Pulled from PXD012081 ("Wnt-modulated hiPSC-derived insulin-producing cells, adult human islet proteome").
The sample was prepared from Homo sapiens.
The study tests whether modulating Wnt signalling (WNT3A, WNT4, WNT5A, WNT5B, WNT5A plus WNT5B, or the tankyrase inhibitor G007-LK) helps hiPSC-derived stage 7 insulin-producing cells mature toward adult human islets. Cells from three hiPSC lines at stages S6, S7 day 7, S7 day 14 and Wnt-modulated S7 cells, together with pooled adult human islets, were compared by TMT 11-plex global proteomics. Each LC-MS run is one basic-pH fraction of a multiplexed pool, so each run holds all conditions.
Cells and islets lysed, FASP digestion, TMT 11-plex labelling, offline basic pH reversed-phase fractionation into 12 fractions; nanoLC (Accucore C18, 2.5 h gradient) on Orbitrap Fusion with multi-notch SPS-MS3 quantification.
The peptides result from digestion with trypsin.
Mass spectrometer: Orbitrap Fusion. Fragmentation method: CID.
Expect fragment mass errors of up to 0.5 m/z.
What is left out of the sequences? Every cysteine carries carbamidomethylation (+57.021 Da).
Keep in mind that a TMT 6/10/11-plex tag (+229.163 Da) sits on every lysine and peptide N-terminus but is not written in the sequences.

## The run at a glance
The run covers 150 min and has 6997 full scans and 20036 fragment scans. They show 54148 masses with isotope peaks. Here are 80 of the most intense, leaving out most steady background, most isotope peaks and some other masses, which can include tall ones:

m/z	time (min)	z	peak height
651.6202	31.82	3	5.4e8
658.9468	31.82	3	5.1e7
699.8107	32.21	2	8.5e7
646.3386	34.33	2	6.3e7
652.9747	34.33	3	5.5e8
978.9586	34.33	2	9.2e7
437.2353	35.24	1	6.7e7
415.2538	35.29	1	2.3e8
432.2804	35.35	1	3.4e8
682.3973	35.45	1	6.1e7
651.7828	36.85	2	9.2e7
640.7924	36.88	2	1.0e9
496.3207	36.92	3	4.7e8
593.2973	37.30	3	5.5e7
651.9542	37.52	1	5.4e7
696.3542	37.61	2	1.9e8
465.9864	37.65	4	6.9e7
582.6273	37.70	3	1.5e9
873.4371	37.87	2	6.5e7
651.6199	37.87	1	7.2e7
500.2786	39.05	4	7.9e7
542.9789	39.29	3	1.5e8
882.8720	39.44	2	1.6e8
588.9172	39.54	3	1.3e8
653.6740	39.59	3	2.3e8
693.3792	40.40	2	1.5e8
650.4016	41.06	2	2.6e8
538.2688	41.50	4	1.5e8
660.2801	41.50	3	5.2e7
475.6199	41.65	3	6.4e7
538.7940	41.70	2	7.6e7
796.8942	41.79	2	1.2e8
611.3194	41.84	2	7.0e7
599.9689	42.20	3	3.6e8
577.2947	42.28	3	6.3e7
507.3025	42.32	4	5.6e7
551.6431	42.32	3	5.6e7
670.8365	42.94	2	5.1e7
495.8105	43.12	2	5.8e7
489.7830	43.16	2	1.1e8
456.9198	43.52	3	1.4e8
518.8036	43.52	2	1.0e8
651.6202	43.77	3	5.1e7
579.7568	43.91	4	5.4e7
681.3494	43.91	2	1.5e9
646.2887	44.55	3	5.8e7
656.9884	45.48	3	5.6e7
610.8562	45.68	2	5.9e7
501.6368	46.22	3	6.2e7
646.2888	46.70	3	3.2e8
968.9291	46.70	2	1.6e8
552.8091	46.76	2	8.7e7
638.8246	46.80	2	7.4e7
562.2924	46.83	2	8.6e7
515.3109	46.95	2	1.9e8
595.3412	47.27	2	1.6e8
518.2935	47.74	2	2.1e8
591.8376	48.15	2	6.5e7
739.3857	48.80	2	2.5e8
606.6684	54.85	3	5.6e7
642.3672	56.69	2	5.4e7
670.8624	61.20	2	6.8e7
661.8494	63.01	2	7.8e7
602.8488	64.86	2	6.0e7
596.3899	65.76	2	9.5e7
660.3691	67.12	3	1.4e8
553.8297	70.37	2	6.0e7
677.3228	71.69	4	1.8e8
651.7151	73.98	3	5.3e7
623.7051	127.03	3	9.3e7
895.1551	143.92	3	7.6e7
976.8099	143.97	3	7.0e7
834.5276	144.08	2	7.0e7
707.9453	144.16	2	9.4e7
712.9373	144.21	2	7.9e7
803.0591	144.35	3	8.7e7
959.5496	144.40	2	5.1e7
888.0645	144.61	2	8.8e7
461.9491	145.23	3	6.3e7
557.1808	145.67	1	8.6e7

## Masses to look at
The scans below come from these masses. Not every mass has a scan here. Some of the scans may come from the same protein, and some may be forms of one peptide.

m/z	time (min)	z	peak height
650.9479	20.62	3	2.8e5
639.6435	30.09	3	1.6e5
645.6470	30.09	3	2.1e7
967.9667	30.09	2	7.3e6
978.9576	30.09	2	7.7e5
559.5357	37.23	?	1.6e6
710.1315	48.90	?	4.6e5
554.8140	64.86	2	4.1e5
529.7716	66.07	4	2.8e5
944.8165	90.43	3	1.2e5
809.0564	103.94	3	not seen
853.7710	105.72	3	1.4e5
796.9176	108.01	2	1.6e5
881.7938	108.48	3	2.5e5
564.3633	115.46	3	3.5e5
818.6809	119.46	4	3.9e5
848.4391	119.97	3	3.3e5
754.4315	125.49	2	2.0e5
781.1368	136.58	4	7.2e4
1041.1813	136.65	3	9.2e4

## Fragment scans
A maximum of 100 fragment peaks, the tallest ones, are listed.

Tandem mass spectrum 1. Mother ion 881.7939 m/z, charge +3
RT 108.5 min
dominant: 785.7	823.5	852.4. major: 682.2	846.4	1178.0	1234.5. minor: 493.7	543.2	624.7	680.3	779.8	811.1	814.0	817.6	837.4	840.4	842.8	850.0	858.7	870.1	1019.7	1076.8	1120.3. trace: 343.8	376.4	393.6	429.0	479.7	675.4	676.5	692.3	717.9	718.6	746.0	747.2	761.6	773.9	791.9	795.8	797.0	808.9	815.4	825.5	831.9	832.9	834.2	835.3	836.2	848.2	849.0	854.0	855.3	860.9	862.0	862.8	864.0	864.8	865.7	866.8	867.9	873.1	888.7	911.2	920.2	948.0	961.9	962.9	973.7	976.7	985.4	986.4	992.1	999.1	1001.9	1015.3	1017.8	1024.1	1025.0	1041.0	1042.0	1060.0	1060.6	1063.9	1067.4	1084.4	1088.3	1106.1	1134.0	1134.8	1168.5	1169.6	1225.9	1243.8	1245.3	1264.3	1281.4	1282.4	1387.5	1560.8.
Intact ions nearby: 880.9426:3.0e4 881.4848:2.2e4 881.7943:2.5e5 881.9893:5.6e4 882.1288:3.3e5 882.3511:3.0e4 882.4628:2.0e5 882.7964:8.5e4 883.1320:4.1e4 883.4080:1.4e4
Candidate: KVVAEVYDQERFDNSDLSA [99%]
From: Poly(U)-binding-splicing factor PUF60 (PUF60, Q9UHX1)
Assignments: 429.0 is b4++; 493.7 is b5++; 543.2 is b6++; 682.2 is b8++; 746.0 is b9++; 888.7 is b11++; 1019.7 is b13++; 680.3 is b13+++; 1076.8 is b14++; 1120.3 is b15++; 1178.0 is b16++; 1234.5 is b17++; 823.5 is b17+++; 852.4 is b18+++; 785.7 is b3+ or b16+++

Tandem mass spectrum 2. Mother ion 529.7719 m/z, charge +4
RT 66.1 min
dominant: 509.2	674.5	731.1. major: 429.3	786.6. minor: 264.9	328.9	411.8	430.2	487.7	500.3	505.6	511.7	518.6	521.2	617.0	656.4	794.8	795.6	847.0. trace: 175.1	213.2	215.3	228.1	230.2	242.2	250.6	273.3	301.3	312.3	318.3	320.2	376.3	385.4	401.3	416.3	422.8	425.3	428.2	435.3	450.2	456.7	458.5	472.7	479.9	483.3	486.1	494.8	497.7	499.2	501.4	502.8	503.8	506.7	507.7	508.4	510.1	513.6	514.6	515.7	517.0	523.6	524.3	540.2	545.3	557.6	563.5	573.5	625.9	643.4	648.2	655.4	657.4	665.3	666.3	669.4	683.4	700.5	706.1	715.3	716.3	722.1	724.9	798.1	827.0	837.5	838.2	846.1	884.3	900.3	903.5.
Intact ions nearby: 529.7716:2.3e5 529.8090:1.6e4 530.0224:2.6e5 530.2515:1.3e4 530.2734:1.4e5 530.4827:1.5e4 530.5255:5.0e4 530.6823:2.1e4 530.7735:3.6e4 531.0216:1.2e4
Candidate: no reliable match

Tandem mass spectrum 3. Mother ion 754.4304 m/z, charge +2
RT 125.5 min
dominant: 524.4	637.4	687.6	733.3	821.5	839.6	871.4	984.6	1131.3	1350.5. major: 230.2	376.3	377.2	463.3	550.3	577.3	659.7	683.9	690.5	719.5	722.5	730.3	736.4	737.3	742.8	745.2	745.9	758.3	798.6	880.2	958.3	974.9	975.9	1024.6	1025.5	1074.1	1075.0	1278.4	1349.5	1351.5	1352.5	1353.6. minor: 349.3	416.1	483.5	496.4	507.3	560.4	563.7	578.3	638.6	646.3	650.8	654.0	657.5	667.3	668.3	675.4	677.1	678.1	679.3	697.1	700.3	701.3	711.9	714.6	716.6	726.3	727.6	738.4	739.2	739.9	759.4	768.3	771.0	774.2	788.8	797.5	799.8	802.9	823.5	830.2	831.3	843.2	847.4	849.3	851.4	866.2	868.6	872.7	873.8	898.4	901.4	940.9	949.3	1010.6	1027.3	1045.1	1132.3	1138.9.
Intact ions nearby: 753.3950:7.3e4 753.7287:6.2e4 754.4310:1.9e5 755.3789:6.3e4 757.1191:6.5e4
Candidate: FFYAISSSK [99%]
From: Golgi pH regulator A (GPR89A, B7ZAQ6)
Assignments: 376.3 is y1+; 463.3 is y2+; 550.3 is y3+; 637.4 is y4+; 821.5 is y6+; 984.6 is y7+; 377.2 is b1+; 524.4 is b2+; 758.3 is b4+; 871.4 is b5+; 349.3 is a1+; 759.4 is b4+ iso1

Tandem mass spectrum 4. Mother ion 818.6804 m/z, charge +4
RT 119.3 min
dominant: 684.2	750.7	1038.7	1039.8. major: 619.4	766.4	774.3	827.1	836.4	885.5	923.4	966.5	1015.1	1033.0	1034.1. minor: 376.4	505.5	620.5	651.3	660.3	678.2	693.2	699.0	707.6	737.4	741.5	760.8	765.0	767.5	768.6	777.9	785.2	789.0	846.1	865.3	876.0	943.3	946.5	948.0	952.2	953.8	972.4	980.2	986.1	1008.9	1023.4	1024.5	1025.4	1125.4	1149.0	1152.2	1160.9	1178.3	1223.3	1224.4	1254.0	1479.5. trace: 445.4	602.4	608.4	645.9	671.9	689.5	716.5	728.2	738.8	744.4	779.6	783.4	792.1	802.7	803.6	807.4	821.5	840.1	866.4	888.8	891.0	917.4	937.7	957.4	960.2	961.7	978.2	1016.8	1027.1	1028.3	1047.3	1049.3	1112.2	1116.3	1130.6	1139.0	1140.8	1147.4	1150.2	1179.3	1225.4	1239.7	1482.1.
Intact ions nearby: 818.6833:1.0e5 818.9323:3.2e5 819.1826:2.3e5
Candidate: SQYEQLAEQNRKDAEAWFNEK [99%]
From: Keratin, type I cytoskeletal 10 (KRT10, P13645) (or a close relative), a common contaminant
Assignments: 376.4 is y1+; 619.4 is y3+; 766.4 is y4+; 952.2 is y5+; 1023.4 is y6+; 1223.3 is y8+; 699.0 is y13+++; 1112.2 is y14++; 846.1 is y17+++; 737.4 is b4+; 865.3 is b5+; 789.0 is b11++; 684.2 is b13+++; 707.6 is b14+++; 1125.4 is b15++; 750.7 is b15+++; 1160.9 is b16++; 774.3 is b16+++; 836.4 is b17+++; 885.5 is b18+++; 923.4 is b19+++; 1038.7 is y13-H2O++; 620.5 is y3+ iso1; 767.5 is y4+ iso1; 866.4 is b5+ iso1; 1024.5 is y6+ iso1; 1224.4 is y8+ iso1

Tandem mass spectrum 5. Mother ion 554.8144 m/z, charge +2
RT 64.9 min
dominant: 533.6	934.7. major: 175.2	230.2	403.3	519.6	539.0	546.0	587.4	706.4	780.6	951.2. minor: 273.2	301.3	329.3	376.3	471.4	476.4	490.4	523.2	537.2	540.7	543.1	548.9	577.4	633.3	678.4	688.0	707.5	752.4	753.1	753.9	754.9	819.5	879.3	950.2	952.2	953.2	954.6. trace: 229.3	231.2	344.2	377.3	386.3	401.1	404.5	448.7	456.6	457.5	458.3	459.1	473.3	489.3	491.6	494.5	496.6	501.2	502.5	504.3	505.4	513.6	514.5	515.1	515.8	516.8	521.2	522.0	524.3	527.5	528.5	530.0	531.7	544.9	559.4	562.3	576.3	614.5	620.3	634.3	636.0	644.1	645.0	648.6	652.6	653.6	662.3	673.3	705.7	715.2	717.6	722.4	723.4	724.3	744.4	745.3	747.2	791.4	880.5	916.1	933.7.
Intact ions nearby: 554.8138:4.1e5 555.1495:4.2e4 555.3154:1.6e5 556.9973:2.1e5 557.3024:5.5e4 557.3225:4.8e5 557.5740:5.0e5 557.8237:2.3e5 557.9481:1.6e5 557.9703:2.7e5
Candidate: VFTEIDR [99%]
From: Conserved oligomeric Golgi complex subunit 7 (COG7, P83436)
Assignments: 175.2 is y1+; 403.3 is y3+; 780.6 is y6+; 329.3 is b1+; 476.4 is b2+; 577.4 is b3+; 706.4 is b4+; 819.5 is b5+; 934.7 is b6+; 273.2 is y2-NH3+; 386.3 is y3-NH3+; 559.4 is b3-H2O+; 301.3 is a1+; 546.0 is parent-H2O++; 404.5 is y3+ iso1; 707.5 is b4+ iso1

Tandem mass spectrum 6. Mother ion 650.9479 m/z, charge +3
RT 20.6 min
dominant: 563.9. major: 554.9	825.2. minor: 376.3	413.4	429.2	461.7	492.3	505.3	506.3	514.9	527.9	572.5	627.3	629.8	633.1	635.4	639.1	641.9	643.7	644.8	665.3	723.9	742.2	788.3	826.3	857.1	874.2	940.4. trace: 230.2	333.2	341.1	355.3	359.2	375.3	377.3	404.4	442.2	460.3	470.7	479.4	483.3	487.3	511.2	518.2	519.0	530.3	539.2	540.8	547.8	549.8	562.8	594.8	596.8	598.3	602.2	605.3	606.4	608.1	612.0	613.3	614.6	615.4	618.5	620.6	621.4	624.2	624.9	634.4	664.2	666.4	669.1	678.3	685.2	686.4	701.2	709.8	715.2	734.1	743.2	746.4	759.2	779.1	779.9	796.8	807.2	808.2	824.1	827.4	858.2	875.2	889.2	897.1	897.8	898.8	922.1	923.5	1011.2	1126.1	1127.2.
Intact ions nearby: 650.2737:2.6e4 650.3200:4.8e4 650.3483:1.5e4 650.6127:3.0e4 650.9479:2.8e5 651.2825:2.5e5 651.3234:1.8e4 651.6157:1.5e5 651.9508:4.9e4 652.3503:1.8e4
Candidate: no reliable match

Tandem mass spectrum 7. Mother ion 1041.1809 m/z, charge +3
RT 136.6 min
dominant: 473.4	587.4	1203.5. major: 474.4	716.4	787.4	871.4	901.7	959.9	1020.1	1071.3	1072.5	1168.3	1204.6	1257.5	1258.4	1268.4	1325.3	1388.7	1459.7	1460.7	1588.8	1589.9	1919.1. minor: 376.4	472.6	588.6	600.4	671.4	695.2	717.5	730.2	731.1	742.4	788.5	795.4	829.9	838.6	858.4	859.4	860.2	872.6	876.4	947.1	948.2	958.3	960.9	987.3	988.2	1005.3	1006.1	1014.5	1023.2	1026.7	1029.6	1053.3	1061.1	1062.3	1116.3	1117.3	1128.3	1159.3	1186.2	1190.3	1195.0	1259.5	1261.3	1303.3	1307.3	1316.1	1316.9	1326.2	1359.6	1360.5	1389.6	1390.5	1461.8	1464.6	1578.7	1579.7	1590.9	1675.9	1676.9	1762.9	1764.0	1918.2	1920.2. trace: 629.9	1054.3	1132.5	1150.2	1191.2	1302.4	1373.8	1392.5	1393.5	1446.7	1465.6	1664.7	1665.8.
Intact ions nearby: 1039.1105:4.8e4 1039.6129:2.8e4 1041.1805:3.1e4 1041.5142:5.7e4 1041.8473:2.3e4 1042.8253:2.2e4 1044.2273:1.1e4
Candidate: EAGIAAESLGEMAESSGVSEEAAENPK [99%]
From: Histone-lysine N-methyltransferase NSD2 (NSD2, O96028)
Assignments: 376.4 is y1+; 473.4 is y2+; 587.4 is y3+; 716.4 is y4+; 787.4 is y5+; 858.4 is y6+; 987.3 is y7+; 1203.5 is y9+; 1359.6 is y11+; 1446.7 is y12+; 600.4 is b4+; 671.4 is b5+; 742.4 is b6+; 871.4 is b7+; 958.3 is b8+; 1257.5 is b11+; 1388.7 is b12+; 1459.7 is b13+; 1588.8 is b14+; 795.4 is b14++; 1675.9 is b15+; 838.6 is b15++; 1762.9 is b16+; 959.9 is b18++; 1132.5 is b21++; 1168.3 is b22++; 1268.4 is b24++; 1325.3 is b25++; 901.7 is b17-H2O++; 1159.3 is b22-H2O++; 1316.1 is b25-H2O++; 474.4 is y2+ iso1; 588.6 is y3+ iso1; 717.5 is y4+ iso1; 788.5 is y5+ iso1; 859.4 is y6+ iso1; 872.6 is b7+ iso1; 988.2 is y7+ iso1; 1204.6 is y9+ iso1; 1258.4 is b11+ iso1; 1360.5 is y11+ iso1; 1389.6 is b12+ iso1; 1460.7 is b13+ iso1; 1589.9 is b14+ iso1; 1764.0 is b16+ iso1

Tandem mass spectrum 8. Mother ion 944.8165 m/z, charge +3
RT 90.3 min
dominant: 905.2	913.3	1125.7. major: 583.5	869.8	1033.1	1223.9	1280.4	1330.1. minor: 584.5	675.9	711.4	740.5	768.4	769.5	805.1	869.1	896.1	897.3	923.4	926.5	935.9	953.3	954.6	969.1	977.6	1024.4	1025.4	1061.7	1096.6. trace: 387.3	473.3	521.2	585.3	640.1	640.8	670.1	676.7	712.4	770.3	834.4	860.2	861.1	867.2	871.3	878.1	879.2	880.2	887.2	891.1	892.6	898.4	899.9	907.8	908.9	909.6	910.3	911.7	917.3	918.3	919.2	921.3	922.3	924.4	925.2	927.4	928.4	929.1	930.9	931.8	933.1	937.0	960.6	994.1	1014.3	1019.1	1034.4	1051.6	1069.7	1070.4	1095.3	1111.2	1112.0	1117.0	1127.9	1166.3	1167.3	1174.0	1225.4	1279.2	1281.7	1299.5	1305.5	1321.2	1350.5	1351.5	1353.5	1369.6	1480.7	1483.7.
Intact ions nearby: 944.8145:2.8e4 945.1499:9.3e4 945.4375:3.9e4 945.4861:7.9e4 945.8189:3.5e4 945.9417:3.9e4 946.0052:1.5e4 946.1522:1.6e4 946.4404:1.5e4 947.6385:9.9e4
Candidate: QLAQHDEDLAEEEAAGQGQPVLVR [99%]
From: MAP kinase-interacting serine/threonine-protein kinase 2 (MKNK2, Q9HBH9)
Assignments: 387.3 is y3+; 711.4 is y6+; 768.4 is y7+; 953.3 is y9+; 1024.4 is y10+; 1353.5 is y13+; 670.1 is b4+; 922.3 is b6+; 1166.3 is b8+; 1350.5 is b10+; 740.5 is b11++; 805.1 is b12++; 869.8 is b13++; 905.2 is b14++; 969.1 is b16++; 1033.1 is b17++; 1061.7 is b18++; 1125.7 is b19++; 1223.9 is b21++; 1280.4 is b22++; 1330.1 is b23++; 583.5 is b8++ or y5+; 712.4 is y6+ iso1; 769.5 is y7+ iso1; 1025.4 is y10+ iso1; 1167.3 is b8+ iso1

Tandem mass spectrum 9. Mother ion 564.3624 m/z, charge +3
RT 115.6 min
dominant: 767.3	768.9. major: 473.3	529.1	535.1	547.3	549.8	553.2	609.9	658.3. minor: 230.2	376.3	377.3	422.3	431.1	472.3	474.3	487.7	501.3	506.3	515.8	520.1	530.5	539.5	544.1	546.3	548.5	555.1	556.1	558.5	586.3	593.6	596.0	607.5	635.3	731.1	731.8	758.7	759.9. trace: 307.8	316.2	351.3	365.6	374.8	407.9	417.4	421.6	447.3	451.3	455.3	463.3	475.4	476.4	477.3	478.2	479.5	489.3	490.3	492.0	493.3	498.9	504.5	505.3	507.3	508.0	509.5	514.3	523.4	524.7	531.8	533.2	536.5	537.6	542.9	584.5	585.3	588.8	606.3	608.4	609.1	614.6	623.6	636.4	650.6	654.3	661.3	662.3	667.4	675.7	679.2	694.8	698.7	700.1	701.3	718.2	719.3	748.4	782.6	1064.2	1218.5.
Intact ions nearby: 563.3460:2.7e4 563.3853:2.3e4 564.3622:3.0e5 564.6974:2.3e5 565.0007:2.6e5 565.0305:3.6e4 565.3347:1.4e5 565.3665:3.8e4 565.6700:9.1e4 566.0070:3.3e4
Candidate: FEELKIPK [99%]
From: Ubiquitin domain-containing protein 2 (UBTD2, Q8WUN7)
Assignments: 376.3 is y1+; 473.3 is y2+; 586.3 is y3+; 529.1 is y5++; 593.6 is y6++; 506.3 is b2+; 635.3 is b3+; 748.4 is b4+; 553.2 is b5++; 609.9 is b6++; 478.2 is a2+; 658.3 is y7++ or b7++; 474.3 is y2+ iso1; 636.4 is b3+ iso1

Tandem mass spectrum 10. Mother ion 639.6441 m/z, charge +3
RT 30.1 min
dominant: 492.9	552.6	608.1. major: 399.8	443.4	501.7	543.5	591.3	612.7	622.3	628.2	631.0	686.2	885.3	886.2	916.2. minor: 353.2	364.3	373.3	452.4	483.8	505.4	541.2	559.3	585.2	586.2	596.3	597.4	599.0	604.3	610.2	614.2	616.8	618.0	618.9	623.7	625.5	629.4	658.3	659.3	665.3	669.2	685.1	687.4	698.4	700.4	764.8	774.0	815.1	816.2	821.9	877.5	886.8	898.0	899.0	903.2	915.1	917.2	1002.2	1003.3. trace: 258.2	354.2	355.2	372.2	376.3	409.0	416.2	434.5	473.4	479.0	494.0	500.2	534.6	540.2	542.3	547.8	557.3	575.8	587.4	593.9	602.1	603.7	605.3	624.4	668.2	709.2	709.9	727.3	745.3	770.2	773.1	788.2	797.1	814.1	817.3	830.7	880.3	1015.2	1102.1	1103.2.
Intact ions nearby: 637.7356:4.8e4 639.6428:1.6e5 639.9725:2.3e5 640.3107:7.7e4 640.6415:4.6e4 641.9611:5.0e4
Candidate: GQGSVSASVTEGQQNE[-18.0106]Q [35%]; alternatively another sequence or form [65%]
From: Protein SEC13 homolog (SEC13, P55735), if the peptide is right
Assignments: 258.2 is y2+; 372.2 is y3+; 500.2 is y4+; 628.2 is y5+; 685.1 is y6+; 814.1 is y7+; 559.3 is b4+; 658.3 is b5+; 745.3 is b6+; 373.3 is b6++; 816.2 is b7+; 452.4 is b8++; 501.7 is b9++; 552.6 is b10++; 616.8 is b11++; 541.2 is b4-H2O+; 443.4 is b8-H2O++; 492.9 is b9-H2O++; 543.5 is b10-H2O++; 608.1 is b11-H2O++; 659.3 is b5+ iso1; 817.3 is b7+ iso1

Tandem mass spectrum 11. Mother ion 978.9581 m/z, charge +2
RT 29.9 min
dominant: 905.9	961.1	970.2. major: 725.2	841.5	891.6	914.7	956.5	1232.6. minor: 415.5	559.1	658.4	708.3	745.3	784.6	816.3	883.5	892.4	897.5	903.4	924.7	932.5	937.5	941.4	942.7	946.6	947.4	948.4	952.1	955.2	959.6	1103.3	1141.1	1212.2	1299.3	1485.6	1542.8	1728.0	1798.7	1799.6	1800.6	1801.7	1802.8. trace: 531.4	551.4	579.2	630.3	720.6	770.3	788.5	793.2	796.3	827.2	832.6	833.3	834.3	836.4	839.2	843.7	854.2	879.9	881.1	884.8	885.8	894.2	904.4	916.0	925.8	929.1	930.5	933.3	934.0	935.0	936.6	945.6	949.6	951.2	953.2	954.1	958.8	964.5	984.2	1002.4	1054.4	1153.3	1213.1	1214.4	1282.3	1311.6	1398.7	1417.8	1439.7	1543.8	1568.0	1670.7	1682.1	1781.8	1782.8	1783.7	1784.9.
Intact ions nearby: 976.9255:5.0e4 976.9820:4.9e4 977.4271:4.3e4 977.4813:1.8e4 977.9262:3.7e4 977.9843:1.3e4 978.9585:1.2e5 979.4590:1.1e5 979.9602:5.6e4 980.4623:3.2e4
Candidate: unassigned

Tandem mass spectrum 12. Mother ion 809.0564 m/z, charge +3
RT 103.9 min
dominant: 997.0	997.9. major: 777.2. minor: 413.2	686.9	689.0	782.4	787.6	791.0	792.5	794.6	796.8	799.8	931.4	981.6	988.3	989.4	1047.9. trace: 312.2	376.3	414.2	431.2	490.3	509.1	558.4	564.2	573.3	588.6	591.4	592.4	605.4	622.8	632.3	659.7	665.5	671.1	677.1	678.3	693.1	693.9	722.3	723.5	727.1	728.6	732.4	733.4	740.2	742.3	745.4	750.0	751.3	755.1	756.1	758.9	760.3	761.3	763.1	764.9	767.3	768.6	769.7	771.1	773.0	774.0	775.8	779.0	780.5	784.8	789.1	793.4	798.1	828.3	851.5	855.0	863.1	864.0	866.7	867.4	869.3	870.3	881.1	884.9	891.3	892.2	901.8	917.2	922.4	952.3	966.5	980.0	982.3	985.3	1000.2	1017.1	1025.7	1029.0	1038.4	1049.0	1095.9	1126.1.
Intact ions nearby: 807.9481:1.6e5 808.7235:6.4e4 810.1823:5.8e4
Candidate: no reliable match

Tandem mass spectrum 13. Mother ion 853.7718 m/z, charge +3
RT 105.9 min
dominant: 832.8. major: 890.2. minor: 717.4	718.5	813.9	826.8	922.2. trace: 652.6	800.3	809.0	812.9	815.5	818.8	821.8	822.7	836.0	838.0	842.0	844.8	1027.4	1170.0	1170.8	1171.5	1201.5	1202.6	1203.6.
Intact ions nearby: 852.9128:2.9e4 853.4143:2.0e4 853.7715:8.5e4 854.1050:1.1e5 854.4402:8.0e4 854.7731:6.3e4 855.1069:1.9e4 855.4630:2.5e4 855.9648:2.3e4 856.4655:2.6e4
Candidate: SMIM[+15.9949]FGSQENKDPLSASSR [35%]; alternatively SM[+15.9949]IMFGSQENKDPLSASSR [25%]; alternatively another sequence or form [40%]
The site of the modification is ambiguous.
From: E3 ubiquitin-protein ligase UBR5 (UBR5, O95071), if the peptide is right
Assignments, assuming the first: 717.4 is y7+; 832.8 is y8+; 922.2 is b12++; 718.5 is y7+ iso1

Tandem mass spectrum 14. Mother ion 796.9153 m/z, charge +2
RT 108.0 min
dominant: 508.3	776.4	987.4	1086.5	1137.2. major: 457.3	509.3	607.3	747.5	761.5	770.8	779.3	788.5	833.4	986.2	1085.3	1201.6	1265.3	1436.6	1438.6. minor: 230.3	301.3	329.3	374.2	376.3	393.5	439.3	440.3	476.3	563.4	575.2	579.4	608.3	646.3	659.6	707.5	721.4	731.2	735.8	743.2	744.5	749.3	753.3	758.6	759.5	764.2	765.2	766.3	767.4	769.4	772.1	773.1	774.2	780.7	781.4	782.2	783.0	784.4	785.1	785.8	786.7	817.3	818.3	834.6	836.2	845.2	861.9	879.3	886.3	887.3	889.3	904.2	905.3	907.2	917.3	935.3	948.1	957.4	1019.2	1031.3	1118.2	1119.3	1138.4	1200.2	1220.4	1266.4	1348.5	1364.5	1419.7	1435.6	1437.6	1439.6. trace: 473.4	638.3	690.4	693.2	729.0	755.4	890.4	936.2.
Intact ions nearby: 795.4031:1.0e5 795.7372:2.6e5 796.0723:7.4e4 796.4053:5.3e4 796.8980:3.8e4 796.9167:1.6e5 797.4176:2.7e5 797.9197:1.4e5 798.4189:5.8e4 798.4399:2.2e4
Candidate: YDVPLSWEQAR [99%]
From: Germinal-center associated nuclear protein (MCM3AP, O60318)
Assignments: 374.2 is y3+; 776.4 is y6+; 1085.3 is y9+; 393.5 is b1+; 508.3 is b2+; 607.3 is b3+; 817.3 is b5+; 1201.6 is b8-H2O+; 579.4 is a3+; 509.3 is b2+ iso1

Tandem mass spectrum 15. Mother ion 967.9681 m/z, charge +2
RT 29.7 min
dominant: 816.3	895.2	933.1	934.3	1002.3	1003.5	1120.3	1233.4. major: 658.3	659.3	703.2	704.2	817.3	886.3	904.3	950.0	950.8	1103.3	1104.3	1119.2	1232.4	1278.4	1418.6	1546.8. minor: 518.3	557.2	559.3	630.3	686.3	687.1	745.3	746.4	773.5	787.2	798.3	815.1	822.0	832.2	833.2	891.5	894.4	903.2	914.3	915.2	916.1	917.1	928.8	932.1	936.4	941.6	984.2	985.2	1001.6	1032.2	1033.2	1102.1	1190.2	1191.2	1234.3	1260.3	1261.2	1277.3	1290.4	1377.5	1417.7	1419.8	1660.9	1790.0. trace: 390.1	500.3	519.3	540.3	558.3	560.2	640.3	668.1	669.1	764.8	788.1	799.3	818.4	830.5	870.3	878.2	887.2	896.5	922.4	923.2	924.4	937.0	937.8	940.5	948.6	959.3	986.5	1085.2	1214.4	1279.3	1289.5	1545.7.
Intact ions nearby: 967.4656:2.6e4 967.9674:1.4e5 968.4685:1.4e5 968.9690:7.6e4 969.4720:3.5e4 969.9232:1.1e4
Candidate: GQGSVSASVTEGQQNEQ [99%]
From: Protein SEC13 homolog (SEC13, P55735)
Assignments: 703.2 is y6+; 832.2 is y7+; 933.1 is y8+; 1032.2 is y9+; 1119.2 is y10+; 1190.2 is y11+; 1277.3 is y12+; 559.3 is b4+; 658.3 is b5+; 745.3 is b6+; 816.3 is b7+; 903.2 is b8+; 1002.3 is b9+; 1103.3 is b10+; 1232.4 is b11+; 1289.5 is b12+; 1417.7 is b13+; 815.1 is y7-NH3+; 915.2 is y8-H2O+; 916.1 is y8-NH3+; 1260.3 is y12-NH3+; 640.3 is b5-H2O+; 798.3 is b7-H2O+; 886.3 is b8-NH3+; 984.2 is b9-H2O+; 985.2 is b9-NH3+; 1085.2 is b10-H2O+; 1214.4 is b11-H2O+; 630.3 is a5+; 560.2 is b4+ iso1; 659.3 is b5+ iso1; 704.2 is y6+ iso1; 817.3 is b7+ iso1; 887.2 is b8-NH3+ iso1; 1261.2 is y12-NH3+ iso1

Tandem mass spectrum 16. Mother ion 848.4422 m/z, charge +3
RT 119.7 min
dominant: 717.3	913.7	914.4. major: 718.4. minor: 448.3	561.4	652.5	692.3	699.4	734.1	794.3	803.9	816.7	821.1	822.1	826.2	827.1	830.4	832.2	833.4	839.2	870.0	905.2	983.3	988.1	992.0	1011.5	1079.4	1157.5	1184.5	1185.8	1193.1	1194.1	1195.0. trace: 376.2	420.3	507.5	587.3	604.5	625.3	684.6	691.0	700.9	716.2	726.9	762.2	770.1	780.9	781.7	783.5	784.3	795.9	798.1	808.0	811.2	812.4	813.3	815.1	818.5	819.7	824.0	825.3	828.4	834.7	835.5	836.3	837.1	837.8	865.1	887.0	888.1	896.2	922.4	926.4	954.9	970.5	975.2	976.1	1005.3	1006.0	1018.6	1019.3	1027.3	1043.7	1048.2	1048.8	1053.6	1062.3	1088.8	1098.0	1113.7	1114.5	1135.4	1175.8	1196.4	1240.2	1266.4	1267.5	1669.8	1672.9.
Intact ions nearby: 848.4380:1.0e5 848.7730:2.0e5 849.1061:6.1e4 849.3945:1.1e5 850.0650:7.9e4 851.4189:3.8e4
Candidate: SMIMFGSQENKDPLSASSR [99%]
From: E3 ubiquitin-protein ligase UBR5 (UBR5, O95071)
Assignments: 717.3 is y7+; 652.5 is y10++; 780.9 is y12++; 926.4 is y15++; 992.0 is y16++; 448.3 is b2+; 561.4 is b3+; 692.3 is b4+; 839.2 is b5+; 896.2 is b6+; 913.7 is b12++; 1098.0 is b16++; 905.2 is b12-H2O++; 718.4 is y7+ iso1

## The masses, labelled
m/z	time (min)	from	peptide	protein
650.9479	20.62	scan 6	unassigned	-
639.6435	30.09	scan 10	GQGSVSASVTEGQQNE[-18.0106]Q (only a guess)	SEC13, if the peptide is right
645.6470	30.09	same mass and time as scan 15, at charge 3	GQGSVSASVTEGQQNEQ	SEC13
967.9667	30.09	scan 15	GQGSVSASVTEGQQNEQ	SEC13
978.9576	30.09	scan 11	unassigned	-
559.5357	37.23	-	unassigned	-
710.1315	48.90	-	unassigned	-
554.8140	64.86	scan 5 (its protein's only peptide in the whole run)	VFTEIDR	COG7 (rests on one peptide)
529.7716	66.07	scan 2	unassigned	-
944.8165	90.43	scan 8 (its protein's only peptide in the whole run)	QLAQHDEDLAEEEAAGQGQPVLVR	MKNK2 (rests on one peptide)
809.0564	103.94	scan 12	unassigned	-
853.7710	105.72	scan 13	SMIM[+15.9949]FGSQENKDPLSASSR (only a guess)	UBR5, if the peptide is right
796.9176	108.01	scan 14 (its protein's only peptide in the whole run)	YDVPLSWEQAR	MCM3AP (rests on one peptide)
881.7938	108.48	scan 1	KVVAEVYDQERFDNSDLSA	PUF60
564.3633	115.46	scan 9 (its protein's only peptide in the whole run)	FEELKIPK	UBTD2 (rests on one peptide)
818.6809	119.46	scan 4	SQYEQLAEQNRKDAEAWFNEK	KRT10 (or a close relative), a contaminant
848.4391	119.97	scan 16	SMIMFGSQENKDPLSASSR	UBR5
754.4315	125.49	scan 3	FFYAISSSK	GPR89A
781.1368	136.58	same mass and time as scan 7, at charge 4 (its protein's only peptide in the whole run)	EAGIAAESLGEMAESSGVSEEAAENPK	NSD2 (rests on one peptide)
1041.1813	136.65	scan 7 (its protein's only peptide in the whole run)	EAGIAAESLGEMAESSGVSEEAAENPK	NSD2 (rests on one peptide)